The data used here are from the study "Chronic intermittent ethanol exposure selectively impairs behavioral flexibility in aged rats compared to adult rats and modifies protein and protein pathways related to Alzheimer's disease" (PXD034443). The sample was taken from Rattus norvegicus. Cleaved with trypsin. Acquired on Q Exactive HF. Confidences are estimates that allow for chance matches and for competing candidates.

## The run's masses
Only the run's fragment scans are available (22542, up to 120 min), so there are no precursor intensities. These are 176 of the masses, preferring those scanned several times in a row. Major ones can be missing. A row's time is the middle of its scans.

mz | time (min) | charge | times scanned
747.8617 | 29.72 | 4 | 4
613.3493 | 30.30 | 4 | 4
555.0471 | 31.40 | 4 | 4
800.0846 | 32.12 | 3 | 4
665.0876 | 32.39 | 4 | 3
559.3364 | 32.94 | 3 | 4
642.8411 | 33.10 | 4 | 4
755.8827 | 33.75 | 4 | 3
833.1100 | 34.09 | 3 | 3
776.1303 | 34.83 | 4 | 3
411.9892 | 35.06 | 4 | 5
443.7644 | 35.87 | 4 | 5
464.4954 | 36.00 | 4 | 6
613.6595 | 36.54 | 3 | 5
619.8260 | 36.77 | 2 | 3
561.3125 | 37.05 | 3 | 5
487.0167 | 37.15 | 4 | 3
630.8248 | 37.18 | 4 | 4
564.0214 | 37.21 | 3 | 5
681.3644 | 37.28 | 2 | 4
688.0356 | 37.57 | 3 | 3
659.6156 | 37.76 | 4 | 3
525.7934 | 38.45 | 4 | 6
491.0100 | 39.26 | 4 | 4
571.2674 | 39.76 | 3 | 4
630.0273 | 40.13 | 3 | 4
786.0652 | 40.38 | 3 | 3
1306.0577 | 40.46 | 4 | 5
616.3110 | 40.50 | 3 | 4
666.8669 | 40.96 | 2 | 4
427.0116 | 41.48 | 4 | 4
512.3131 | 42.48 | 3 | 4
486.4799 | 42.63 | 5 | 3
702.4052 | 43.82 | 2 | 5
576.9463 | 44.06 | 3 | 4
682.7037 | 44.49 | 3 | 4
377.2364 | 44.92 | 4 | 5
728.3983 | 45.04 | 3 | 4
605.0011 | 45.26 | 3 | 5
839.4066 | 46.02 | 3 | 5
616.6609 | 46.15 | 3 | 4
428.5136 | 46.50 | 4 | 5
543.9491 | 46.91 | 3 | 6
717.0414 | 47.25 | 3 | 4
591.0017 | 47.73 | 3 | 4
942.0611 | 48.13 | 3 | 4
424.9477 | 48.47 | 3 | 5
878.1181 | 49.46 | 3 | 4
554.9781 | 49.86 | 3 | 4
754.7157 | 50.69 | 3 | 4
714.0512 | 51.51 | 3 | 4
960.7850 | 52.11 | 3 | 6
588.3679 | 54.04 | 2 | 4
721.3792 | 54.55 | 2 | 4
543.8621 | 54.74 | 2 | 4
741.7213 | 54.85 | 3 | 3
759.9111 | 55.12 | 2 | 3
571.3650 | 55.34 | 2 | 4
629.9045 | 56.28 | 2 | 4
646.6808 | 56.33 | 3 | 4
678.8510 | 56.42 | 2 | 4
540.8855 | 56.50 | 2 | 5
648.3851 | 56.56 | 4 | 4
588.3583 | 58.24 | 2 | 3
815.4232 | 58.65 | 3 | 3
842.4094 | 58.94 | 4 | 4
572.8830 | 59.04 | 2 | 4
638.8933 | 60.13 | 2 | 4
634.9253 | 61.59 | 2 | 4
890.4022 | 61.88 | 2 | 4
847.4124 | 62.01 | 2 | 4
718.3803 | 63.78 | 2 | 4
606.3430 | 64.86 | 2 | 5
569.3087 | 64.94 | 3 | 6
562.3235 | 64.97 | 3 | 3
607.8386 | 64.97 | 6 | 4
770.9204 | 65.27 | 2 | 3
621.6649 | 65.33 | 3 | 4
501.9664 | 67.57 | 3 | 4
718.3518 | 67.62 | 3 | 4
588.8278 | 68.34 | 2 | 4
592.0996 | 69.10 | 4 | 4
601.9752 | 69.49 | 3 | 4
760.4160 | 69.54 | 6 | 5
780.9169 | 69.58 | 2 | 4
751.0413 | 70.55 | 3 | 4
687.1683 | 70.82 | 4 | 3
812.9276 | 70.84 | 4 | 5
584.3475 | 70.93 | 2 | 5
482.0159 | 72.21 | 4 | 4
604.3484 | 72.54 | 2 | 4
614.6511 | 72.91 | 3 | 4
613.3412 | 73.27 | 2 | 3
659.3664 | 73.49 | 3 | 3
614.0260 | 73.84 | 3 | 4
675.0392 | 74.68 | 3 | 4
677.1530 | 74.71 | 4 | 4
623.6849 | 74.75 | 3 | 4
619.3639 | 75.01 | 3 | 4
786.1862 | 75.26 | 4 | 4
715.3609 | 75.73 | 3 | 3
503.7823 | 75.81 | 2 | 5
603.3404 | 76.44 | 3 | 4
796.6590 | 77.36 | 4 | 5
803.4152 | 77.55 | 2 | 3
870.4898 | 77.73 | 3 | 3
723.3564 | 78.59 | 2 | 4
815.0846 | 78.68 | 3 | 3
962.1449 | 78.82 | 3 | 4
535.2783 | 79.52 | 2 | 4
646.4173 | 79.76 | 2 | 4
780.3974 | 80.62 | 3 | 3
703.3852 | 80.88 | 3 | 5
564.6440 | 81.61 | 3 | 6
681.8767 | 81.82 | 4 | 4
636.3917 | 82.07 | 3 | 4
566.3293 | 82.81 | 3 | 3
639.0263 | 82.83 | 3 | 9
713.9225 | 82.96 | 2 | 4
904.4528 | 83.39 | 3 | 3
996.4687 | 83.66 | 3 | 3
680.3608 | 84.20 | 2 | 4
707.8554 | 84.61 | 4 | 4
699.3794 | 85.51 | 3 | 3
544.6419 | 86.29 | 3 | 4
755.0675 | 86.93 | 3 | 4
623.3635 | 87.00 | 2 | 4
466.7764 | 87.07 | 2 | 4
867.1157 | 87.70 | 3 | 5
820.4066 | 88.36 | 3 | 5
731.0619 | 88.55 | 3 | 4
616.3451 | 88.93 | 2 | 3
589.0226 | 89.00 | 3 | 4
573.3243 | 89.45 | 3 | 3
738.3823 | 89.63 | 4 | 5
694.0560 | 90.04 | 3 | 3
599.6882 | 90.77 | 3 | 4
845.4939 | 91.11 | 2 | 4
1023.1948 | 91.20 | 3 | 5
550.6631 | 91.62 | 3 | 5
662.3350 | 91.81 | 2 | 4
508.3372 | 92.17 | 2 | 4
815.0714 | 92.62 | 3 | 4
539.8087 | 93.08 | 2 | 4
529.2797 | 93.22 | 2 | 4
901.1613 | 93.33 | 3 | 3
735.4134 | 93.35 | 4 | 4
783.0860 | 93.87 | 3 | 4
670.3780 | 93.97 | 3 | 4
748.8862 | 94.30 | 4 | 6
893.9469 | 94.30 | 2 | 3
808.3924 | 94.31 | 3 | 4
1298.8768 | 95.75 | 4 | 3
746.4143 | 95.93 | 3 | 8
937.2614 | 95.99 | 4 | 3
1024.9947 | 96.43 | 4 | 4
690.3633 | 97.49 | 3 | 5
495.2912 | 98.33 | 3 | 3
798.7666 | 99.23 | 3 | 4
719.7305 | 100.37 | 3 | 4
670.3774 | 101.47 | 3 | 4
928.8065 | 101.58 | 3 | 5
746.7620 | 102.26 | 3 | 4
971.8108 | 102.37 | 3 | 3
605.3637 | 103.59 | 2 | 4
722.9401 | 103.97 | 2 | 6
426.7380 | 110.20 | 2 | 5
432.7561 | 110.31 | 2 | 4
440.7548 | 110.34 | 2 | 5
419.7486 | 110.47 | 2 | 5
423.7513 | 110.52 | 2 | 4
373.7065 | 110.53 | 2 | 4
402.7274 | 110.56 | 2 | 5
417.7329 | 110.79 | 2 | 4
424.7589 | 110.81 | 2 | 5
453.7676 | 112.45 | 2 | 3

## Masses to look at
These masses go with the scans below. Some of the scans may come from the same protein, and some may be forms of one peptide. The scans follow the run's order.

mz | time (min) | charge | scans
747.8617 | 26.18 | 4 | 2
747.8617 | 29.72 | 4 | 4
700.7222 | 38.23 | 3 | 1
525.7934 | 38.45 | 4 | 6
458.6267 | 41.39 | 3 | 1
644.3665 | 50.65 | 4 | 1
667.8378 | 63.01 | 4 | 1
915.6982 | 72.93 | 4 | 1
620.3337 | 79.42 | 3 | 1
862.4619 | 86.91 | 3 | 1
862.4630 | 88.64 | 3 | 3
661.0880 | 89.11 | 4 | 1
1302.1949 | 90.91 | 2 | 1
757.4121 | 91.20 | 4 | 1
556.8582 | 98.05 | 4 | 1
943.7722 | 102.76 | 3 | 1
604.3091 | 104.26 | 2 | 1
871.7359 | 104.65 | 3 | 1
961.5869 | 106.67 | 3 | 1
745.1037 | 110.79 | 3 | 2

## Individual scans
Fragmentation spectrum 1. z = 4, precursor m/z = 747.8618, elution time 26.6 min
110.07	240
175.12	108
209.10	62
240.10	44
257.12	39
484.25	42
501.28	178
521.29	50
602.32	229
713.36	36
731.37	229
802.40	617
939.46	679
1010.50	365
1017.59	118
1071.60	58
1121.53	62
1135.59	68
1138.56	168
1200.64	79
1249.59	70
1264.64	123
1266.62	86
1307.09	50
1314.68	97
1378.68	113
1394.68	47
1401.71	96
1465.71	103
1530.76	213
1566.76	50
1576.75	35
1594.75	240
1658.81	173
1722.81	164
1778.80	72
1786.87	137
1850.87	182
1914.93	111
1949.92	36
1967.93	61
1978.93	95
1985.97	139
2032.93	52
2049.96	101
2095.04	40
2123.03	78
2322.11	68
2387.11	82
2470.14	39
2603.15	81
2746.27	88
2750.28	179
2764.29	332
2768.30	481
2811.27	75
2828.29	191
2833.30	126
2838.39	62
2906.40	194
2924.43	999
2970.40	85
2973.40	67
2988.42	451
What each peak is:
175.12  y1 +R
1658.81  y14
1786.87  y15 +Q
1914.93  y16 +Q
1307.09  y22++
2988.42  parent
Likeliest peptide: [TMTpro]-ADQNPDEQQSYSEIRSENFGTLR, 0.55; else [TMTpro]-YGDGGSTFQSTTGHC[Carbamidomethyl]VHMRGLPYR, 0.15
More than one sequence is compatible with the scan.
Protein: TIMP metallopeptidase inhibitor 2 (Cep295nl, A0A8I6A1H9), if the peptide is right

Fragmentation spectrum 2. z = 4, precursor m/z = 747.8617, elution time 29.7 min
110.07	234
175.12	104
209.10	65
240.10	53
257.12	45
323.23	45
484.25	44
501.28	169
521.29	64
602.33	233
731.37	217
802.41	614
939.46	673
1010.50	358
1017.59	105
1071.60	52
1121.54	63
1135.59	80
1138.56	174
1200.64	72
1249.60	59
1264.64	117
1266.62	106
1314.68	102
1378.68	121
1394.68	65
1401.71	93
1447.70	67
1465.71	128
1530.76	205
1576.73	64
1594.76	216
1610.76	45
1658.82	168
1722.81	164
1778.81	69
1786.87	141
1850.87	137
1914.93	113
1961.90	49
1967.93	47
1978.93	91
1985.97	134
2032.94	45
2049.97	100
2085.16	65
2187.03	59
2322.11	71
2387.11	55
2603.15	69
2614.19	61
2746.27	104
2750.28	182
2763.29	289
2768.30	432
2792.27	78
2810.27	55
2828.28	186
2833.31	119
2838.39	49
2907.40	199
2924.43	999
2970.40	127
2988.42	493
What each peak is:
175.12  y1 +R
1658.82  y14
1786.87  y15 +Q
1914.93  y16 +Q
2988.42  parent
Likeliest peptide: [TMTpro]-ADQNPDEQQSYSEIRSENFGTLR, 0.60; else [TMTpro]-YGDGGSTFQSTTGHC[Carbamidomethyl]VHMRGLPYR, 0.05
More than one sequence is compatible with the scan.
Protein: TIMP metallopeptidase inhibitor 2 (Cep295nl, A0A8I6A1H9), if the peptide is right

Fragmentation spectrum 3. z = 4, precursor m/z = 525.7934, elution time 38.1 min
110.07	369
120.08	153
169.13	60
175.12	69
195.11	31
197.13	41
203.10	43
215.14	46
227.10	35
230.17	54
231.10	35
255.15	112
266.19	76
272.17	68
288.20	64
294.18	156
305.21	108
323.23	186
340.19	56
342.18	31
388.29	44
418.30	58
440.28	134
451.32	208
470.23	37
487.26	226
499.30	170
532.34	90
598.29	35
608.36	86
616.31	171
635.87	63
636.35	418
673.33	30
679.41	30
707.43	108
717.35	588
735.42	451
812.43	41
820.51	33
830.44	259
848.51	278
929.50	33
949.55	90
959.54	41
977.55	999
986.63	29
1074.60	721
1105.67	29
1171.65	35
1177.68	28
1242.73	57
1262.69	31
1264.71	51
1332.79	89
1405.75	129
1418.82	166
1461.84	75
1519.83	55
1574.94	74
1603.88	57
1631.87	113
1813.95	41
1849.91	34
What each peak is:
175.12  y1 +R
272.17  y2 +P
487.26  y4 +QS
616.31  y5 +E
717.35  y6 +T
830.44  y7 +I
929.50  y8 +V
499.30  b2 +[TMTpro]-GH
636.35  b3 +H
735.42  b4 +V
848.51  b5 +L
977.55  b6 +E
1074.60  b7 +P
1171.65  b8 +P
635.87  b9++ +V
255.15  y2-NH3
342.18  y3-NH3
470.23  y4-NH3
598.29  y5-H2O
812.43  y7-H2O
959.54  b6-H2O
608.36  a3
707.43  a4
820.51  a5
949.55  a6
169.13  int. PV-CO
195.11  int. PP
197.13  int. PV
203.10  int. TE-CO
215.14  int. IT
227.10  int. EP
231.10  int. TE
294.18  int. PPV
340.19  int. LEP
110.07  imm(H)
305.21  cleaved tag
Likeliest peptide: [TMTpro]-GHHVLEPPVITEQSPR, 0.99
Protein: Neural cell adhesion molecule L1 (L1cam, Q05695)

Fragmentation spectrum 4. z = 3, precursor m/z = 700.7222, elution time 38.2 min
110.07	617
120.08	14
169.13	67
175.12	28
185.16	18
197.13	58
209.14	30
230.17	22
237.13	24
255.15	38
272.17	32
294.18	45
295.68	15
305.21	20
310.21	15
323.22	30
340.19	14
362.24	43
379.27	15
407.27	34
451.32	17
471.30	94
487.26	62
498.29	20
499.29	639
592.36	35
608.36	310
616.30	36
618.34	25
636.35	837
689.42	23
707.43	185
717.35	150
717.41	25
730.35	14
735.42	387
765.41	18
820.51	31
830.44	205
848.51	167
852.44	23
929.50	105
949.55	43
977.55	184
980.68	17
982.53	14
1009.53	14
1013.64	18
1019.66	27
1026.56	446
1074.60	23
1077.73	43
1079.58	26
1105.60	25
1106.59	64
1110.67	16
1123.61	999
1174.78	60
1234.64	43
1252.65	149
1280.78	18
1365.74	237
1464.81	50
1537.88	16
Same neutral mass as scan 3, at another charge and at about the same time. Recurring here: that scan's b7, y1, y2, y4, y5, y6, y7 and y8.
What each peak is:
175.12  y1 +R
272.17  y2 +P
487.26  y4 +QS
616.30  y5 +E
717.35  y6 +T
830.44  y7 +I
929.50  y8 +V
1026.56  y9 +P
1123.61  y10 +P
1252.65  y11 +E
1365.74  y12 +L
1464.81  y13 +V
362.24  b1 +[TMTpro]-G
499.29  b2 +H
636.35  b3 +H
735.42  b4 +V
848.51  b5 +L
977.55  b6 +E
1074.60  b7 +P
255.15  y2-NH3
1009.53  y9-NH3
1105.60  y10-H2O
1106.59  y10-NH3
1234.64  y11-H2O
618.34  b3-H2O
717.41  b4-H2O
471.30  a2
608.36  a3
707.43  a4
820.51  a5
949.55  a6
169.13  int. PV-CO
197.13  int. PV
209.14  int. HV-CO
237.13  int. HV
294.18  int. PPV
310.21  int. PVI
340.19  int. LEP
407.27  int. PPVI
110.07  imm(H)
305.21  cleaved tag
Likeliest peptide: [TMTpro]-GHHVLEPPVITEQSPR, 0.99
Protein: Neural cell adhesion molecule L1 (L1cam, Q05695)

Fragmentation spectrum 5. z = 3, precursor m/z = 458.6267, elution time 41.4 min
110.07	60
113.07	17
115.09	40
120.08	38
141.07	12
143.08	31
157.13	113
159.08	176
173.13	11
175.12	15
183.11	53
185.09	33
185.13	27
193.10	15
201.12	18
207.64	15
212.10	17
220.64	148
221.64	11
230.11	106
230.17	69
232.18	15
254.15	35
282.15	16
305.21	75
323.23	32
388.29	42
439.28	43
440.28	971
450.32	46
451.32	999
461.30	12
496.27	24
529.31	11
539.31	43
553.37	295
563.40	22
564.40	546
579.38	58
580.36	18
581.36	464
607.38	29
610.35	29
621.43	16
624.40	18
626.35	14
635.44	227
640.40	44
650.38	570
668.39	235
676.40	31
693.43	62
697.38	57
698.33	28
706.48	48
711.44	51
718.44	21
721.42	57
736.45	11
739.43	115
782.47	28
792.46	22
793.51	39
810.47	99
What each peak is:
451.32  y1 +K[TMTpro]
564.40  y2 +L
635.44  y3 +A
706.48  y4 +A
793.51  y5 +S
581.36  b2 +[TMTpro]-YL
668.39  b3 +S
739.43  b4 +A
810.47  b5 +A
650.38  b3-H2O
721.42  b4-H2O
792.46  b5-H2O
440.28  a1
553.37  a2
640.40  a3
711.44  a4
782.47  a5
115.09  int. AA-CO
141.07  int. SA-H2O
143.08  int. AA
157.13  int. AL-CO
159.08  int. SA
173.13  int. LS-CO
183.11  int. LS-H2O
185.13  int. AL
201.12  int. LS
212.10  int. SAA-H2O
230.11  int. SAA
305.21  cleaved tag
Likeliest peptide: [TMTpro]-YLSAALK[TMTpro], 0.98
Protein: BAR/IMD domain-containing adapter protein 2 (Baiap2, Q6GMN2)

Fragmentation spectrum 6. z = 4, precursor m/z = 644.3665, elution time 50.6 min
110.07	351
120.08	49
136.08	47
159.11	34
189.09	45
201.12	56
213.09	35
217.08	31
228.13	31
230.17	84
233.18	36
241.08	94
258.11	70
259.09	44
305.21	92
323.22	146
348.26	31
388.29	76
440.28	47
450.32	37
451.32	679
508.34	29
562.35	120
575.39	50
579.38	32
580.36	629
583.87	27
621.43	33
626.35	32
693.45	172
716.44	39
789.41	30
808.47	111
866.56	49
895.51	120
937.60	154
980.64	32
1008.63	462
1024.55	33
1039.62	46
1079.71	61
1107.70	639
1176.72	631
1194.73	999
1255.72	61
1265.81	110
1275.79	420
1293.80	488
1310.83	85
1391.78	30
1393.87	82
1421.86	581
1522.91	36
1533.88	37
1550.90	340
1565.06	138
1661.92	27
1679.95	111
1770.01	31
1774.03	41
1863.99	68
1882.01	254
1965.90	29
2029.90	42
What each peak is:
451.32  y1 +K[TMTpro]
580.36  y2 +E
693.45  y3 +L
808.47  y4 +D
895.51  y5 +S
1024.55  y6 +E
866.56  b2 +[TMTpro]-K[TMTpro]E
937.60  b3 +A
1008.63  b4 +A
1107.70  b5 +V
1194.73  b6 +S
1293.80  b7 +V
1421.86  b8 +Q
1550.90  b9 +E
1679.95  b10 +E
1882.01  b12 +SD
562.35  y2-H2O
1176.72  b6-H2O
1275.79  b7-H2O
1533.88  b9-NH3
1863.99  b12-H2O
980.64  a4
1079.71  a5
1265.81  a7
1393.87  a8
1522.91  a9
189.09  int. ES-CO
217.08  int. ES
228.13  int. VQ
241.08  int. EE-H2O
258.11  int. QE
259.09  int. EE
305.21  cleaved tag
Likeliest peptide: [TMTpro]-K[TMTpro]EAAVSVQEESDLEK[TMTpro], 0.99
Protein: Cytoplasmic dynein 1 intermediate chain 2 (Dync1i2, Q62871)

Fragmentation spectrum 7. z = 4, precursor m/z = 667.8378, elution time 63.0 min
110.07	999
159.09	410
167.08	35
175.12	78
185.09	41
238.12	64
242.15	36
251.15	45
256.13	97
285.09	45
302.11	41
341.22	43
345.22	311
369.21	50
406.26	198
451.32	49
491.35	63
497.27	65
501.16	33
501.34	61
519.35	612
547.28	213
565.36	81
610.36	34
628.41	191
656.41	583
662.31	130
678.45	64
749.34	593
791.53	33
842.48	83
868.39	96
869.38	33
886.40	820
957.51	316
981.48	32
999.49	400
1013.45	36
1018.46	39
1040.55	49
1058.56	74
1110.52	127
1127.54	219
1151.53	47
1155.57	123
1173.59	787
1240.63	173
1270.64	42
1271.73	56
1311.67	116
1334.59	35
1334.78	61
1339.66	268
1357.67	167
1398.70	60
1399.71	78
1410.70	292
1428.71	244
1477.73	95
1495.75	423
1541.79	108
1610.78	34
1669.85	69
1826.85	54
What each peak is:
175.12  y1 +R
345.22  y3 +LG
547.28  y5 +SD
662.31  y6 +D
749.34  y7 +S
886.40  y8 +H
999.49  y9 +L
1127.54  y10 +Q
1240.63  y11 +L
1311.67  y12 +A
1398.70  y13 +S
1495.75  y14 +P
1610.78  y15 +D
1826.85  y17 +DT
406.26  b1 +[TMTpro]-T
519.35  b2 +L
656.41  b3 +H
842.48  b4 +W
957.51  b5 +D
1058.56  b6 +T
1173.59  b7 +D
1270.64  b8 +P
1357.67  b9 +S
1428.71  b10 +A
1541.79  b11 +L
1669.85  b12 +Q
868.39  y8-H2O
869.38  y8-NH3
981.48  y9-H2O
1110.52  y10-NH3
1477.73  y14-H2O
501.34  b2-H2O
1040.55  b6-H2O
1155.57  b7-H2O
1339.66  b9-H2O
1410.70  b10-H2O
491.35  a2
628.41  a3
167.08  int. PS-H2O
185.09  int. PS
238.12  int. PSA-H2O
242.15  int. LQ
251.15  int. LH
256.13  int. PSA
302.11  int. WD
369.21  int. PSAL
497.27  int. PSALQ
610.36  int. PSALQL
110.07  imm(H)
159.09  imm(W)
1399.71  y13 isotope
Likeliest peptide: [TMTpro]-TLHWDTDPSALQLHSDSDLGR, 0.99
Protein: Cytoplasmic dynein 1 intermediate chain 2 (Dync1i2, Q62871)

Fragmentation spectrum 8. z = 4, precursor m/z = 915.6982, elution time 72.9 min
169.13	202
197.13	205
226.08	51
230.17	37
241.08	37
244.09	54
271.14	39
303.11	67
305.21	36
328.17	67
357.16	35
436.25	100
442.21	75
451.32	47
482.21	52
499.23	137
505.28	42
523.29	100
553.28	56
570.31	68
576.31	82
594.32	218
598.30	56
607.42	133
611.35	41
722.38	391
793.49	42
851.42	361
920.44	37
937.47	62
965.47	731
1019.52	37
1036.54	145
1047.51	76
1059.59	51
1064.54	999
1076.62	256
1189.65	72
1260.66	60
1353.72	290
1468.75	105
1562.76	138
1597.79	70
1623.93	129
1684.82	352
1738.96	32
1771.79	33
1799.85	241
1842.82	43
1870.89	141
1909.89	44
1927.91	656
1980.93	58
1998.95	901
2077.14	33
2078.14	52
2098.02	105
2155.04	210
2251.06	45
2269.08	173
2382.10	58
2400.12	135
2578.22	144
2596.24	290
What each peak is:
451.32  y1 +K[TMTpro]
607.42  y2 +R
793.49  y4 +AD
1076.62  y6 +PW
1353.72  y8 +YN
1468.75  y9 +D
1597.79  y10 +E
1684.82  y11 +S
1799.85  y12 +D
1870.89  y13 +A
1927.91  y14 +G
1998.95  y15 +A
2098.02  y16 +V
2155.04  y17 +G
2269.08  y18 +N
2400.12  y19 +M
2596.24  y21 +PV
436.25  b1 +[TMTpro]-M
523.29  b2 +S
594.32  b3 +A
722.38  b4 +Q
851.42  b5 +E
965.47  b6 +N
1064.54  b7 +V
1260.66  b9 +PV
1562.76  b12 +MNG
1059.59  y6-NH3
1909.89  y14-H2O
1980.93  y15-H2O
2251.06  y18-H2O
2382.10  y19-H2O
2578.22  y21-H2O
505.28  b2-H2O
576.31  b3-H2O
1047.51  b7-NH3
937.47  a6
1036.54  a7
169.13  int. VP-CO
197.13  int. VP
226.08  int. EN-H2O
244.09  int. EN
271.14  int. NGV
303.11  int. MNG
328.17  int. PVM
442.21  int. PVMN
499.23  int. PVMNG
598.30  int. PVMNGV
305.21  cleaved tag
Likeliest peptide: [TMTpro]-MSAQENVPVMNGVAGADSEDYNPWADRK[TMTpro], 0.99
Protein: BAR/IMD domain-containing adapter protein 2 (Baiap2, Q6GMN2)

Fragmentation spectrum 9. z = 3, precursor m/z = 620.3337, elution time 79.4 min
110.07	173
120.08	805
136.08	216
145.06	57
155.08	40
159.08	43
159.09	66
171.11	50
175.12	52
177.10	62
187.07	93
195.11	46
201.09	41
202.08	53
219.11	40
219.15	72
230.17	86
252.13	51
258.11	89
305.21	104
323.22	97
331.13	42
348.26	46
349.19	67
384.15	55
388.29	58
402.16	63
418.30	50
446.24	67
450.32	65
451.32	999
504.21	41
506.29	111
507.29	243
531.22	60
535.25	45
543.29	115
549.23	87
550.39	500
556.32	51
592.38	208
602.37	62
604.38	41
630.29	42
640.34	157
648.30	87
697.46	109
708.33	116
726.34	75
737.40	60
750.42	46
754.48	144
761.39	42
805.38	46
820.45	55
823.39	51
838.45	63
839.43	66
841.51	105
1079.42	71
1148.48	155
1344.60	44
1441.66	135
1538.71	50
What each peak is:
451.32  y1 +K[TMTpro]
550.39  y2 +V
697.46  y3 +F
754.48  y4 +G
841.51  y5 +S
145.06  b2 +SG
202.08  b3 +G
331.13  b4 +E
402.16  b5 +A
549.23  b6 +F
648.30  b7 +V
761.39  b8 +L
384.15  b5-H2O
531.22  b6-H2O
630.29  b7-H2O
159.08  int. AS
171.11  int. LG
187.07  int. GE
201.09  int. EA
219.11  int. AF
258.11  int. GEA
120.08  imm(F)
305.21  cleaved tag
Likeliest peptide: SGGEAFVLGEASGFVK[TMTpro], 0.99
Protein: Sorting nexin (Snx18, D3ZZ38)

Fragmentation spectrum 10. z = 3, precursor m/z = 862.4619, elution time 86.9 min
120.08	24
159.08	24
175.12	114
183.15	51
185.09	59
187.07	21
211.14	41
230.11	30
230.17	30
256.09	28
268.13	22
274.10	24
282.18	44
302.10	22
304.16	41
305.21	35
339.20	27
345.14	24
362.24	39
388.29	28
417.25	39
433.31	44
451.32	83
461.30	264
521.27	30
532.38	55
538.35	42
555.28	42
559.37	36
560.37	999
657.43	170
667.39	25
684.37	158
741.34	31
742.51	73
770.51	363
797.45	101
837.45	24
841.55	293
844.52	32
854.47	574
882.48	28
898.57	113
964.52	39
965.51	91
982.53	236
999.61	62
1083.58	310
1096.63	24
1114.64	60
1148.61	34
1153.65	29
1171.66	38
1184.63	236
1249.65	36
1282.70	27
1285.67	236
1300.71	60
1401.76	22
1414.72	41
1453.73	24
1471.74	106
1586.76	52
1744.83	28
What each peak is:
175.12  y1 +R
304.16  y2 +E
417.25  y3 +L
684.37  y6 +D[Dehydrated]GL
797.45  y7 +L
854.47  y8 +G
982.53  y9 +Q
1083.58  y10 +T
1184.63  y11 +T
1285.67  y12 +T
1414.72  y13 +E
1471.74  y14 +G
1586.76  y15 +D
1744.83  y17 +GT
362.24  b1 +[TMTpro]-G
461.30  b2 +V
560.37  b3 +V
657.43  b4 +P
770.51  b5 +L
841.55  b6 +A
898.57  b7 +G
999.61  b8 +T
1114.64  b9 +D
1171.66  b10 +G
1300.71  b11 +E
1401.76  b12 +T
837.45  y8-NH3
964.52  y9-H2O
965.51  y9-NH3
1453.73  y14-H2O
1096.63  b9-H2O
1153.65  b10-H2O
1282.70  b11-H2O
433.31  a2
532.38  a3
742.51  a5
159.08  int. GT
183.15  int. PL-CO
187.07  int. GE
211.14  int. PL
230.11  int. TQ
256.09  int. GTD-H2O
274.10  int. GTD
282.18  int. PLA
302.10  int. DGE
339.20  int. PLAG
345.14  int. AGTD
555.28  int. PLAGTD
305.21  cleaved tag
Likeliest peptide: [TMTpro]-GVVPLAGTDGETTTQGLD[Dehydrated]GLLER, 0.85
Protein: Fructose-bisphosphate aldolase C (Aldoc, P09117)

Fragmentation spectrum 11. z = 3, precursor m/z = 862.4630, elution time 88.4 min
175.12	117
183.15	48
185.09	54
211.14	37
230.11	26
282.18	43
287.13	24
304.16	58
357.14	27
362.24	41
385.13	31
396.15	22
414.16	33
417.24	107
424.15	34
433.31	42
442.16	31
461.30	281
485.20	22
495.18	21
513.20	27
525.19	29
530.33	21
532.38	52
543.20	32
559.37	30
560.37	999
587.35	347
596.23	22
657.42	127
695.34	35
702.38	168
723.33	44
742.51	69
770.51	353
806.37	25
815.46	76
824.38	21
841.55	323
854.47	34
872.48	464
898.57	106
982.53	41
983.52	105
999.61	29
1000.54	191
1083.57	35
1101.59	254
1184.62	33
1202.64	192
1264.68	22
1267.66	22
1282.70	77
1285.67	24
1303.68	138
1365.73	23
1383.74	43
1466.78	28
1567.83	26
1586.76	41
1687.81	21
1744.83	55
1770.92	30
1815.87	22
What each peak is:
175.12  y1 +R
304.16  y2 +E
417.24  y3 +L
530.33  y4 +L
587.35  y5 +G
702.38  y6 +D
815.46  y7 +L
872.48  y8 +G
1000.54  y9 +Q
1101.59  y10 +T
1202.64  y11 +T
1303.68  y12 +T
1586.76  y15 +D[Dehydrated]GE
1687.81  y16 +T
1744.83  y17 +G
1815.87  y18 +A
362.24  b1 +[TMTpro]-G
461.30  b2 +V
560.37  b3 +V
657.42  b4 +P
770.51  b5 +L
841.55  b6 +A
898.57  b7 +G
999.61  b8 +T
1282.70  b11 +D[Dehydrated]GE
1383.74  b12 +T
1770.92  b16
287.13  y2-NH3
854.47  y8-H2O
982.53  y9-H2O
983.52  y9-NH3
1083.57  y10-H2O
1184.62  y11-H2O
1285.67  y12-H2O
1264.68  b11-H2O
1365.73  b12-H2O
1466.78  b13-H2O
1567.83  b14-H2O
433.31  a2
532.38  a3
742.51  a5
183.15  int. PL-CO
211.14  int. PL
230.11  int. TQ
282.18  int. PLA
385.13  int. TD[Dehydrated]GE
Likeliest peptide: [TMTpro]-GVVPLAGTD[Dehydrated]GETTTQGLDGLLER, 0.45; else [TMTpro]-GVVPLAGTDGE[Dehydrated]TTTQGLDGLLER, 0.45
The doubt is over which residue is modified.
Protein: Fructose-bisphosphate aldolase C (Aldoc, P09117)

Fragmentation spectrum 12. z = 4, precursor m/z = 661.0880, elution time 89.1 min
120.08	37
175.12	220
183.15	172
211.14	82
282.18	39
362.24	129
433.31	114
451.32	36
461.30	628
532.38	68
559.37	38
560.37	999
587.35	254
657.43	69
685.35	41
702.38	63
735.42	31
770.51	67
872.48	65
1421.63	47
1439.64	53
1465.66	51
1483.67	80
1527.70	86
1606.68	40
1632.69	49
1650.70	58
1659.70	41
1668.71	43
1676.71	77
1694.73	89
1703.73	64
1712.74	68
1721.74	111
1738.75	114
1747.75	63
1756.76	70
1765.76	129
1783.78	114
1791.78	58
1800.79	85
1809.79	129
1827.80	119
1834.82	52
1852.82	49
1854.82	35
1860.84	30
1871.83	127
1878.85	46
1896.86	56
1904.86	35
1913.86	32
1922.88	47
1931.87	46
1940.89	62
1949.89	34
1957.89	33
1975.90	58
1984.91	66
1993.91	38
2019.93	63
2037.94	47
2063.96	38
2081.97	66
Relative to scan 10, this peptide measures about 55.96 Da heavier. Shared peaks include scan 10's b1, b2, b3, b4, b5 and y1. Moved by the same mass: scan 10's y14 to 1527.70, y17 to 1800.79.
What each peak is:
175.12  y1 +R
587.35  y5
702.38  y6 +D
872.48  y8 +GL
1527.70  y14
1800.79  y17 +GTD
1871.83  y18 +A
1984.91  y19 +L
2081.97  y20 +P
362.24  b1 +[TMTpro]-G
461.30  b2 +V
560.37  b3 +V
657.43  b4 +P
770.51  b5 +L
685.35  y6-NH3
1783.78  y17-NH3
2063.96  y20-H2O
433.31  a2
532.38  a3
183.15  int. PL-CO
211.14  int. PL
282.18  int. PLA
Likeliest peptide: [TMTpro]-GVVPLAGTDGETTTQGLDGLLER, carrying a calcium ion in place of two protons (+37.947 Da) at an undetermined site, 0.90
Protein: Fructose-bisphosphate aldolase C (Aldoc, P09117)

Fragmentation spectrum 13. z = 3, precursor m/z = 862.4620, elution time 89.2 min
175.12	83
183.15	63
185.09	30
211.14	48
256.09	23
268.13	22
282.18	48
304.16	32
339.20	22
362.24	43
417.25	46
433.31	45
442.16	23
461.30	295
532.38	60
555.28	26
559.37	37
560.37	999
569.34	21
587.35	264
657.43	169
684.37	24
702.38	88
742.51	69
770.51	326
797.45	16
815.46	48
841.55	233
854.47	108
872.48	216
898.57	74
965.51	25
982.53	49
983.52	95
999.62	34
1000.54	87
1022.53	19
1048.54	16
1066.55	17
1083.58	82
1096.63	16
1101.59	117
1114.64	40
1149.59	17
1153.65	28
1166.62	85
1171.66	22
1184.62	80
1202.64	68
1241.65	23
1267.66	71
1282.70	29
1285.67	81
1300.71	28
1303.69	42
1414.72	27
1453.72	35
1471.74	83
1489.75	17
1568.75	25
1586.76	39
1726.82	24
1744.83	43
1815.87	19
The same precursor as scan 10, but 2 min later. A modification may sit on another residue here, which would move the fragments between the two sites. Shared peaks include scan 10's y3, y10, y11, y12, y13, y14, y15 and y17.
What each peak is:
175.12  y1 +R
304.16  y2 +E
417.25  y3 +L
587.35  y5 +GL
702.38  y6 +D
815.46  y7 +L
872.48  y8 +G
1000.54  y9 +Q
1083.58  y10 +T[Dehydrated]
1184.62  y11 +T
1285.67  y12 +T
1414.72  y13 +E
1471.74  y14 +G
1586.76  y15 +D
1744.83  y17 +GT
1815.87  y18 +A
362.24  b1 +[TMTpro]-G
461.30  b2 +V
560.37  b3 +V
657.43  b4 +P
770.51  b5 +L
841.55  b6 +A
898.57  b7 +G
999.62  b8 +T
1114.64  b9 +D
1171.66  b10 +G
1300.71  b11 +E
569.34  y5-H2O
684.37  y6-H2O
797.45  y7-H2O
854.47  y8-H2O
982.53  y9-H2O
983.52  y9-NH3
1066.55  y10-NH3
1166.62  y11-H2O
1267.66  y12-H2O
1453.72  y14-H2O
1568.75  y15-H2O
1726.82  y17-H2O
1096.63  b9-H2O
1153.65  b10-H2O
1282.70  b11-H2O
433.31  a2
532.38  a3
742.51  a5
183.15  int. PL-CO
185.09  int. TT[Dehydrated]
211.14  int. PL
282.18  int. PLA
339.20  int. PLAG
555.28  int. PLAGTD
Likeliest peptide: [TMTpro]-GVVPLAGTDGETTT[Dehydrated]QGLDGLLER, 0.55; else [TMTpro]-GVVPLAGTDGET[Dehydrated]TTQGLDGLLER, 0.15; else [TMTpro]-GVVPLAGTDGETT[Dehydrated]TQGLDGLLER, 0.15
The doubt is over which residue is modified.
Protein: Fructose-bisphosphate aldolase C (Aldoc, P09117)

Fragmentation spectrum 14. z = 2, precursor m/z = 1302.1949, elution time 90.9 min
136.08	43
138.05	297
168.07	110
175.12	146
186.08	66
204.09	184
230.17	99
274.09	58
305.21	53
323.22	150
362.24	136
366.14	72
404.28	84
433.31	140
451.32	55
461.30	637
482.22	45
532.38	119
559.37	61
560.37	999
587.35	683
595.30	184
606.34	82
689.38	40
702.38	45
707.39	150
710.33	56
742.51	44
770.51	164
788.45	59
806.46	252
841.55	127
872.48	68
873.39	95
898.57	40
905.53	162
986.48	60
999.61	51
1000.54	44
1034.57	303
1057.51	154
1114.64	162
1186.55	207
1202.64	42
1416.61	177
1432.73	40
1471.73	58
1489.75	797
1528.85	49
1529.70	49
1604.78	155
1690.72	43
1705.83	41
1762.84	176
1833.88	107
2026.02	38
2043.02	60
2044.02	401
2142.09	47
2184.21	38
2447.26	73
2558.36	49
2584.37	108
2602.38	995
Relative to scan 10, the neutral mass is about 18.01 Da heavier. Shared peaks include scan 10's b2, b3, b5, b6, b7, b8, b9 and y1. Moved by the same mass: scan 10's y6 to 702.38, y8 to 872.48, y9 to 1000.54, y11 to 1202.64, y13 to 1432.73.
What each peak is:
175.12  y1 +R
587.35  y5
702.38  y6 +D
872.48  y8 +GL
1000.54  y9 +Q
1202.64  y11 +TT
1432.73  y13 +ET
1489.75  y14 +G
1604.78  y15 +D
1705.83  y16 +T
1762.84  y17 +G
1833.88  y18 +A
2044.02  y20 +PL
362.24  b1 +[TMTpro]-G
461.30  b2 +V
560.37  b3 +V
770.51  b5 +PL
841.55  b6 +A
898.57  b7 +G
999.61  b8 +T
1114.64  b9 +D
1471.73  y14-H2O
2026.02  y20-H2O
433.31  a2
532.38  a3
742.51  a5
305.21  cleaved tag
Likeliest peptide: [TMTpro]-GVVPLAGTDGETTTQGLDGLLER, 0.99
Protein: Fructose-bisphosphate aldolase C (Aldoc, P09117)

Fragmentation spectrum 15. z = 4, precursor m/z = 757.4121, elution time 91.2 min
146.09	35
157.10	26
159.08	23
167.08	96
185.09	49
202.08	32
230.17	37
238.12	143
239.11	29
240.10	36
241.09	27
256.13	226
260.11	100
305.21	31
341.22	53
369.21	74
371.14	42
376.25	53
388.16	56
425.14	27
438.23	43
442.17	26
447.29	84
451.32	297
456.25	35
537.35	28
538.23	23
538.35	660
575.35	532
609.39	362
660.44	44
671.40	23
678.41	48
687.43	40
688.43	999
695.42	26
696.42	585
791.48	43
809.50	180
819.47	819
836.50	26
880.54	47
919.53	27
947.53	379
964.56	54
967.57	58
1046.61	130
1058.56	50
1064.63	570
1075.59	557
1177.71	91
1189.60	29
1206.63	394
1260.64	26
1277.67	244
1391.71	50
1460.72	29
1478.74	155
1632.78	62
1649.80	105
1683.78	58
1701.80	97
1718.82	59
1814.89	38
What each peak is:
451.32  y1 +K[TMTpro]
538.35  y2 +S
609.39  y3 +A
696.42  y4 +S
809.50  y5 +L
880.54  y6 +A
967.57  y7 +S
1064.63  y8 +P
1177.71  y9 +L
376.25  b1 +[TMTpro]-A
447.29  b2 +A
575.35  b3 +Q
688.43  b4 +L
819.47  b5 +M
947.53  b6 +Q
1075.59  b7 +Q
1206.63  b8 +M
1277.67  b9 +A
1391.71  b10 +N
1478.74  b11 +S
1649.80  b13 +NG
678.41  y4-H2O
1046.61  y8-H2O
671.40  b4-NH3
1058.56  b7-NH3
1189.60  b8-NH3
1260.64  b9-NH3
1460.72  b11-H2O
1632.78  b13-NH3
1718.82  b14-H2O
660.44  a4
791.48  a5
919.53  a6
157.10  int. PS-CO
159.08  int. SA
167.08  int. PS-H2O
185.09  int. PS
202.08  int. NS
260.11  int. MQ
369.21  int. LPSA
388.16  int. MQQ
456.25  int. PSALS
305.21  cleaved tag
Likeliest peptide: [TMTpro]-AAQLMQQMANSNGSILPSALSASK[TMTpro], 0.99
Protein: BAR/IMD domain-containing adapter protein 2 (Baiap2, Q6GMN2)

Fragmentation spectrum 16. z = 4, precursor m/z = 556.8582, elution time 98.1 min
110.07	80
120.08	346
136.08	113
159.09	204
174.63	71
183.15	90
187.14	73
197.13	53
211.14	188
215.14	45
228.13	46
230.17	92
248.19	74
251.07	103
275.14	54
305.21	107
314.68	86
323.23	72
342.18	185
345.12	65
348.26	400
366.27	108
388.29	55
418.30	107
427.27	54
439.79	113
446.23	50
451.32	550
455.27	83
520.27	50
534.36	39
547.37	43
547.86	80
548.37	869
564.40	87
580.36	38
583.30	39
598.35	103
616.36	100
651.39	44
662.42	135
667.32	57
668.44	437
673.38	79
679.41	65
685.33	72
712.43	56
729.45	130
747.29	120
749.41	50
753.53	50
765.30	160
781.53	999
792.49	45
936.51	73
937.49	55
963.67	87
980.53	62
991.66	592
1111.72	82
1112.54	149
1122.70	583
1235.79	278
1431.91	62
What each peak is:
451.32  y1 +K[TMTpro]
548.37  y2 +P
662.42  y3 +N
418.30  b1 +[TMTpro]-L
668.44  b3 +HI
781.53  b4 +I
439.79  b5++ +P
991.66  b6 +L
1122.70  b7 +M
1235.79  b8 +L
1431.91  b10-H2O
753.53  a4
963.67  a6
183.15  int. IP-CO
187.14  int. LT-CO
197.13  int. LT-H2O
211.14  int. IP
215.14  int. LT
228.13  int. IN
342.18  int. PLM
455.27  int. IPLM
110.07  imm(H)
305.21  cleaved tag
Likeliest peptide: [TMTpro]-LHIIPLMLLTINPK[TMTpro], 0.99
Protein: NADH-ubiquinone oxidoreductase chain 4 (Mt-nd4, P05508)

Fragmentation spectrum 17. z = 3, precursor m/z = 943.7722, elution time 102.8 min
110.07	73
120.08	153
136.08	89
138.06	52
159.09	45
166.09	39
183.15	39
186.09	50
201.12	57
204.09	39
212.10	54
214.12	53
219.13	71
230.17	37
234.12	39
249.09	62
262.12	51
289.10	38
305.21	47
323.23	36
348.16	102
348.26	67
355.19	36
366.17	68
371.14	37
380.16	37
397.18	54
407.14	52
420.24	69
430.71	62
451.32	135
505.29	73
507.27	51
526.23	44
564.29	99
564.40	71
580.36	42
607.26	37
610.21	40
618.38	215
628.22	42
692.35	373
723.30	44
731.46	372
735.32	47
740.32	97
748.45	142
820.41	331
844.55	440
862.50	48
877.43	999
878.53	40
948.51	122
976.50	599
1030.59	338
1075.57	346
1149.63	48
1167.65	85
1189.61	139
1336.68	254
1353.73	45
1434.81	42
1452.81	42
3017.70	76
What each peak is:
219.13  y2 +TV
366.17  y3 +M[Oxidation]
420.24  b1 +[TMTpro]-D
507.27  b2 +S
564.29  b3 +G
692.35  b4 +Q
820.41  b5 +Q
877.43  b6 +G
976.50  b7 +V
1075.57  b8 +V
1189.61  b9 +N
1336.68  b10 +F
201.12  y2-H2O
348.16  y3-H2O
607.26  y5-H2O
735.32  y6-H2O
948.51  a7
186.09  int. GQ
214.12  int. VN
234.12  int. NF-CO
249.09  int. M[Oxidation]T
262.12  int. NF
289.10  int. QC[Carbamidomethyl]
407.14  int. C[Carbamidomethyl]VM[Oxidation]
120.08  imm(F)
136.08  imm(Y)
305.21  cleaved tag
Likeliest peptide: [TMTpro]-DSGQQGVVNFSYDDFIQC[Carbamidomethyl]VM[Oxidation]TV, 0.99
Protein: Sorcin (Sri, A0ABK0LJ61)

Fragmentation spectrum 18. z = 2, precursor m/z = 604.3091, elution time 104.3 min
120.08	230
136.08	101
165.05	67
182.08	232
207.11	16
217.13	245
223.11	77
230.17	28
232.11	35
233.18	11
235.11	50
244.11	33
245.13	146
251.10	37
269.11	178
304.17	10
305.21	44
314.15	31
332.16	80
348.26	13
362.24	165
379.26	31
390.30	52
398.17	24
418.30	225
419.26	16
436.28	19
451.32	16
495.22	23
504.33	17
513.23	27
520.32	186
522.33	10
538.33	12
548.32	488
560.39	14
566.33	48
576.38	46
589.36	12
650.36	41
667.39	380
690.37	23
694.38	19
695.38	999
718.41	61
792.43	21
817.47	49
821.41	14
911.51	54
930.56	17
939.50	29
What each peak is:
182.08  y1 +Y
269.11  y2 +S
513.23  y4 +PF
362.24  b1 +[TMTpro]-G
548.32  b2 +W
695.38  b3 +F
792.43  b4 +P
939.50  b5 +F
251.10  y2-H2O
398.17  y3-H2O
495.22  y4-H2O
520.32  a2
667.39  a3
911.51  a5
207.11  int. FS-CO
217.13  int. FP-CO
235.11  int. FS
245.13  int. FP
314.15  int. PFS-H2O
332.16  int. PFS
120.08  imm(F)
136.08  imm(Y)
305.21  cleaved tag
Likeliest peptide: [TMTpro]-GWFPFSY, 0.99
Protein: BAR/IMD domain-containing adapter protein 2 (Baiap2, Q6GMN2)

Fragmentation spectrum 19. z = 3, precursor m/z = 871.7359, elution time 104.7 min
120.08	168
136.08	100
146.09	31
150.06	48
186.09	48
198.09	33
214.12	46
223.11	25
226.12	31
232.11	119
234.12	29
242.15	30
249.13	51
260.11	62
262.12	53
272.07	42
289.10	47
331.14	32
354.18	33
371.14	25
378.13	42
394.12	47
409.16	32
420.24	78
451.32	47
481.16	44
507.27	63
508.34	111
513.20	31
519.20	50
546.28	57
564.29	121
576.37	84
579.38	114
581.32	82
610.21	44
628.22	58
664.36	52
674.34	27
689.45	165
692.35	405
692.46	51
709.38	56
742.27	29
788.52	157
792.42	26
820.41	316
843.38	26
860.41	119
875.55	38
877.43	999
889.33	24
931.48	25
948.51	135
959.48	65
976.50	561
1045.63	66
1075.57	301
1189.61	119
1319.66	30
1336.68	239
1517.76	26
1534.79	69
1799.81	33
Relative to scan 17, this peptide measures about 216.11 Da lighter. The peaks in common include that scan's b3, b4, b5, b6, b7, b8, b9 and b10. Shifted by that mass: scan 17's y3 to 150.06 (y1 here).
What each peak is:
150.06  y1 +M
249.13  y2 +V
409.16  y3 +C[Carbamidomethyl]
420.24  b1 +[TMTpro]-D
507.27  b2 +S
564.29  b3 +G
692.35  b4 +Q
820.41  b5 +Q
877.43  b6 +G
976.50  b7 +V
1075.57  b8 +V
1189.61  b9 +N
1336.68  b10 +F
519.20  y4-H2O
546.28  b3-H2O
674.34  b4-H2O
860.41  b6-NH3
959.48  b7-NH3
1319.66  b10-NH3
1799.81  b14-NH3
664.36  a4
792.42  a5
948.51  a7
186.09  int. GQ
214.12  int. VN
232.11  int. C[Carbamidomethyl]V-CO
234.12  int. NF-CO
242.15  int. IQ
260.11  int. C[Carbamidomethyl]V
262.12  int. NF
289.10  int. QC[Carbamidomethyl]
378.13  int. DDF
394.12  int. YDD
481.16  int. SYDD
513.20  int. FSYD
120.08  imm(F)
136.08  imm(Y)
Likeliest peptide: [TMTpro]-DSGQQGVVNFSYDDFIQC[Carbamidomethyl]VM, 0.99
Protein: Sorcin (Sri, A0ABK0LJ61)

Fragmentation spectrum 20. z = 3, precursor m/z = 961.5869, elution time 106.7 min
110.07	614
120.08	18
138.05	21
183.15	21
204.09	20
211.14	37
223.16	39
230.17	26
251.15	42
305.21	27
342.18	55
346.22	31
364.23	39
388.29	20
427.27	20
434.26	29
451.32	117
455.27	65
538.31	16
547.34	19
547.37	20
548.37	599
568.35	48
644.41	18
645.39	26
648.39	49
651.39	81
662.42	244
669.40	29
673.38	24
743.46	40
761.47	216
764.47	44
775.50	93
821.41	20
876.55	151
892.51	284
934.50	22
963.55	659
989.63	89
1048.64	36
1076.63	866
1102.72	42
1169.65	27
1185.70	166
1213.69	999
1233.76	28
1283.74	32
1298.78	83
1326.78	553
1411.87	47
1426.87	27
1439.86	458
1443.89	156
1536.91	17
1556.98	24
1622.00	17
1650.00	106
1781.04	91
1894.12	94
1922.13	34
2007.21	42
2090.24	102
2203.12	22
Compared with scan 16, this peptide measures about 658.34 Da heavier. Recurring here: scan 16's y1, y2 and y3. Shifted by that mass: scan 16's b1 to 1076.63 (b7 here), b3 to 1326.78 (b9 here), b4 to 1439.86 (b10 here), b6 to 1650.00 (b12 here), b7 to 1781.04 (b13 here).
What each peak is:
451.32  y1 +K[TMTpro]
548.37  y2 +P
662.42  y3 +N
775.50  y4 +I
876.55  y5 +T
989.63  y6 +L
1102.72  y7 +L
1233.76  y8 +M
1443.89  y10 +PL
1556.98  y11 +I
434.26  b1 +[TMTpro]-E
547.34  b2 +L
648.39  b3 +T
761.47  b4 +L
892.51  b5 +M
963.55  b6 +A
1076.63  b7 +L
1213.69  b8 +H
1326.78  b9 +I
1439.86  b10 +I
1536.91  b11 +P
1650.00  b12 +L
1781.04  b13 +M
1894.12  b14 +L
2007.21  b15 +L
644.41  y3-H2O
645.39  y3-NH3
1426.87  y10-NH3
743.46  b4-H2O
2090.24  b16-H2O
1048.64  a7
1185.70  a8
1298.78  a9
1411.87  a10
1622.00  a12
183.15  int. IP-CO
211.14  int. IP
223.16  int. LH-CO
251.15  int. LH
342.18  int. PLM
364.23  int. LHI
455.27  int. IPLM
568.35  int. PLMLL
669.40  int. PLMLLT
110.07  imm(H)
305.21  cleaved tag
Likeliest peptide: [TMTpro]-ELTLMALHIIPLMLLTINPK[TMTpro], 0.99
Protein: NADH-ubiquinone oxidoreductase chain 4 (Mt-nd4, P05508)

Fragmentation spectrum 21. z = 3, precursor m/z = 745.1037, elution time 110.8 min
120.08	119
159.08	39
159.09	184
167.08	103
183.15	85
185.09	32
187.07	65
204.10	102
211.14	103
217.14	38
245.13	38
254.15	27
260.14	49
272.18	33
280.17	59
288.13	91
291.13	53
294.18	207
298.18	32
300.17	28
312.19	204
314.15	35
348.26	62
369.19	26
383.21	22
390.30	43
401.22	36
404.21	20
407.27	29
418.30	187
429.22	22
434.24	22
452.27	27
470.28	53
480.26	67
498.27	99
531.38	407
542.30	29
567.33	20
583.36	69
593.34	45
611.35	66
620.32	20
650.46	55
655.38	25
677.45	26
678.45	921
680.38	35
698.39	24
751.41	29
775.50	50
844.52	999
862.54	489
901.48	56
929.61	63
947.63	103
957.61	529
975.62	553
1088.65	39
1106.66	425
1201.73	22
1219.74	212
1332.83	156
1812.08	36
What each peak is:
204.10  y2 +AN
291.13  y3 +S
404.21  y4 +L
901.48  y8
418.30  b1 +[TMTpro]-I
531.38  b2 +I
678.45  b3 +F
775.50  b4 +P
862.54  b5 +S
975.62  b6 +I
1106.66  b7 +M
1219.74  b8 +L
1332.83  b9 +L
187.07  y2-NH3
844.52  b5-H2O
957.61  b6-H2O
1088.65  b7-H2O
1201.73  b8-H2O
1812.08  b13-H2O
390.30  a1
650.46  a3
947.63  a6
159.08  int. SA
167.08  int. PS-H2O
183.15  int. LP-CO
185.09  int. PS
211.14  int. LP
217.14  int. IM-CO
245.13  int. IM
260.14  int. TW-CO
272.18  int. WL-CO
280.17  int. PSI-H2O
288.13  int. TW
294.18  int. PLT-H2O
298.18  int. PSI
300.17  int. WL
312.19  int. PLT
383.21  int. LTW-H2O
401.22  int. LTW
429.22  int. PSIM
498.27  int. PLTW
542.30  int. PSIML
611.35  int. PLTWL
655.38  int. PSIMLL
698.39  int. PLTWLS
120.08  imm(F)
159.09  imm(W)
Likeliest peptide: [TMTpro]-IIFPSIMLLPLTWLSAN, 0.99
Protein: NADH-ubiquinone oxidoreductase chain 4 (Mt-nd4, P05508)

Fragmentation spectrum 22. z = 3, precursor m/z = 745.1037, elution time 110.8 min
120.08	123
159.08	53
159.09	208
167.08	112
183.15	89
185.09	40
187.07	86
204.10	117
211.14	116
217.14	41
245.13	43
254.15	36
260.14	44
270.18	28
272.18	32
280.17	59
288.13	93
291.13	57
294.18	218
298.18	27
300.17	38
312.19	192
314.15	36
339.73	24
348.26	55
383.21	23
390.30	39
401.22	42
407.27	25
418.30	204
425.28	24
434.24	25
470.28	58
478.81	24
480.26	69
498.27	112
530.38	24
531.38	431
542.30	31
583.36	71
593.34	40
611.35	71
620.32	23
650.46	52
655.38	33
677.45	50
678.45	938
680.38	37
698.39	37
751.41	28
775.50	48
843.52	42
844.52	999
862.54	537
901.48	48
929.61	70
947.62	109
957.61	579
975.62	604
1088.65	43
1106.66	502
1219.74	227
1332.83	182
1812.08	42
The same precursor as scan 21 and at about the same time. Shared peaks include scan 21's b5, b6, b7, b8, b9, y2, y3 and y8.
What each peak is:
204.10  y2 +AN
291.13  y3 +S
901.48  y8
418.30  b1 +[TMTpro]-I
531.38  b2 +I
678.45  b3 +F
775.50  b4 +P
862.54  b5 +S
975.62  b6 +I
1106.66  b7 +M
1219.74  b8 +L
1332.83  b9 +L
187.07  y2-NH3
844.52  b5-H2O
957.61  b6-H2O
1088.65  b7-H2O
1812.08  b13-H2O
390.30  a1
650.46  a3
947.62  a6
159.08  int. SA
167.08  int. PS-H2O
183.15  int. LP-CO
185.09  int. PS
211.14  int. LP
217.14  int. IM-CO
245.13  int. IM
260.14  int. TW-CO
272.18  int. WL-CO
280.17  int. PSI-H2O
288.13  int. TW
294.18  int. PLT-H2O
298.18  int. PSI
300.17  int. WL
312.19  int. PLT
383.21  int. LTW-H2O
401.22  int. LTW
425.28  int. LPLT
498.27  int. PLTW
542.30  int. PSIML
611.35  int. PLTWL
655.38  int. PSIMLL
698.39  int. PLTWLS
120.08  imm(F)
159.09  imm(W)
Likeliest peptide: [TMTpro]-IIFPSIMLLPLTWLSAN, 0.99
Protein: NADH-ubiquinone oxidoreductase chain 4 (Mt-nd4, P05508)

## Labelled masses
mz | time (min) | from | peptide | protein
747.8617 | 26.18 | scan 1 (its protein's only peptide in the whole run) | [TMTpro]-ADQNPDEQQSYSEIRSENFGTLR (uncertain) | Cep295nl, if the peptide is right (rests on one peptide)
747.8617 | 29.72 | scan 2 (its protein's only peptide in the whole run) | [TMTpro]-ADQNPDEQQSYSEIRSENFGTLR (uncertain) | Cep295nl, if the peptide is right (rests on one peptide)
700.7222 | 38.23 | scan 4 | [TMTpro]-GHHVLEPPVITEQSPR | L1cam
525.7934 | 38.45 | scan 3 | [TMTpro]-GHHVLEPPVITEQSPR | L1cam
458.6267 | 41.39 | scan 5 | [TMTpro]-YLSAALK[TMTpro] | Baiap2
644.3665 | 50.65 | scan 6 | [TMTpro]-K[TMTpro]EAAVSVQEESDLEK[TMTpro] | Dync1i2
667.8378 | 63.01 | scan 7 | [TMTpro]-TLHWDTDPSALQLHSDSDLGR | Dync1i2
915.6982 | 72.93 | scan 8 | [TMTpro]-MSAQENVPVMNGVAGADSEDYNPWADRK[TMTpro] | Baiap2
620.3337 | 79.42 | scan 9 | SGGEAFVLGEASGFVK[TMTpro] | Snx18
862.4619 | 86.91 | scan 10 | [TMTpro]-GVVPLAGTDGETTTQGLD[Dehydrated]GLLER | Aldoc
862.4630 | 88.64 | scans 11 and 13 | [TMTpro]-GVVPLAGTDGETTT[Dehydrated]QGLDGLLER (site uncertain) | Aldoc
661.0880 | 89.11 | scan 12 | [TMTpro]-GVVPLAGTDGETTTQGLDGLLER with a calcium ion in place of two protons (+37.947 Da); the site is not settled | Aldoc
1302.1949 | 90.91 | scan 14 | [TMTpro]-GVVPLAGTDGETTTQGLDGLLER | Aldoc
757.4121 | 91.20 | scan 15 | [TMTpro]-AAQLMQQMANSNGSILPSALSASK[TMTpro] | Baiap2
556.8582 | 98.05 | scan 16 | [TMTpro]-LHIIPLMLLTINPK[TMTpro] | Mt-nd4
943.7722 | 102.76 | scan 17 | [TMTpro]-DSGQQGVVNFSYDDFIQC[Carbamidomethyl]VM[Oxidation]TV | Sri
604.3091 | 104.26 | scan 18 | [TMTpro]-GWFPFSY | Baiap2
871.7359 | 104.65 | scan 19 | [TMTpro]-DSGQQGVVNFSYDDFIQC[Carbamidomethyl]VM | Sri
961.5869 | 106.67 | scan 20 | [TMTpro]-ELTLMALHIIPLMLLTINPK[TMTpro] | Mt-nd4
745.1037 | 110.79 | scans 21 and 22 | [TMTpro]-IIFPSIMLLPLTWLSAN | Mt-nd4

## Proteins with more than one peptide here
- Scans 5, 8, 15 and 18: 4 peptides of BAR/IMD domain-containing adapter protein 2 (Baiap2, Q6GMN2). These scans cover residues 115-121, 240-263, 291-318 and 426-432 of its 535 residues.
- Scans 6 and 7: 2 peptides of Cytoplasmic dynein 1 intermediate chain 2 (Dync1i2, Q62871). These scans cover residues 41-55 and 113-133 of its 638 residues.
- Scans 16, 20, 21 and 22: 3 peptides of NADH-ubiquinone oxidoreductase chain 4 (Mt-nd4, P05508). These scans cover residues 4-20 and 433-452 of its 459 residues.
- Scans 17 and 19: 2 peptides of Sorcin (Sri, A0ABK0LJ61). These scans cover residues 201-222 of its 222 residues.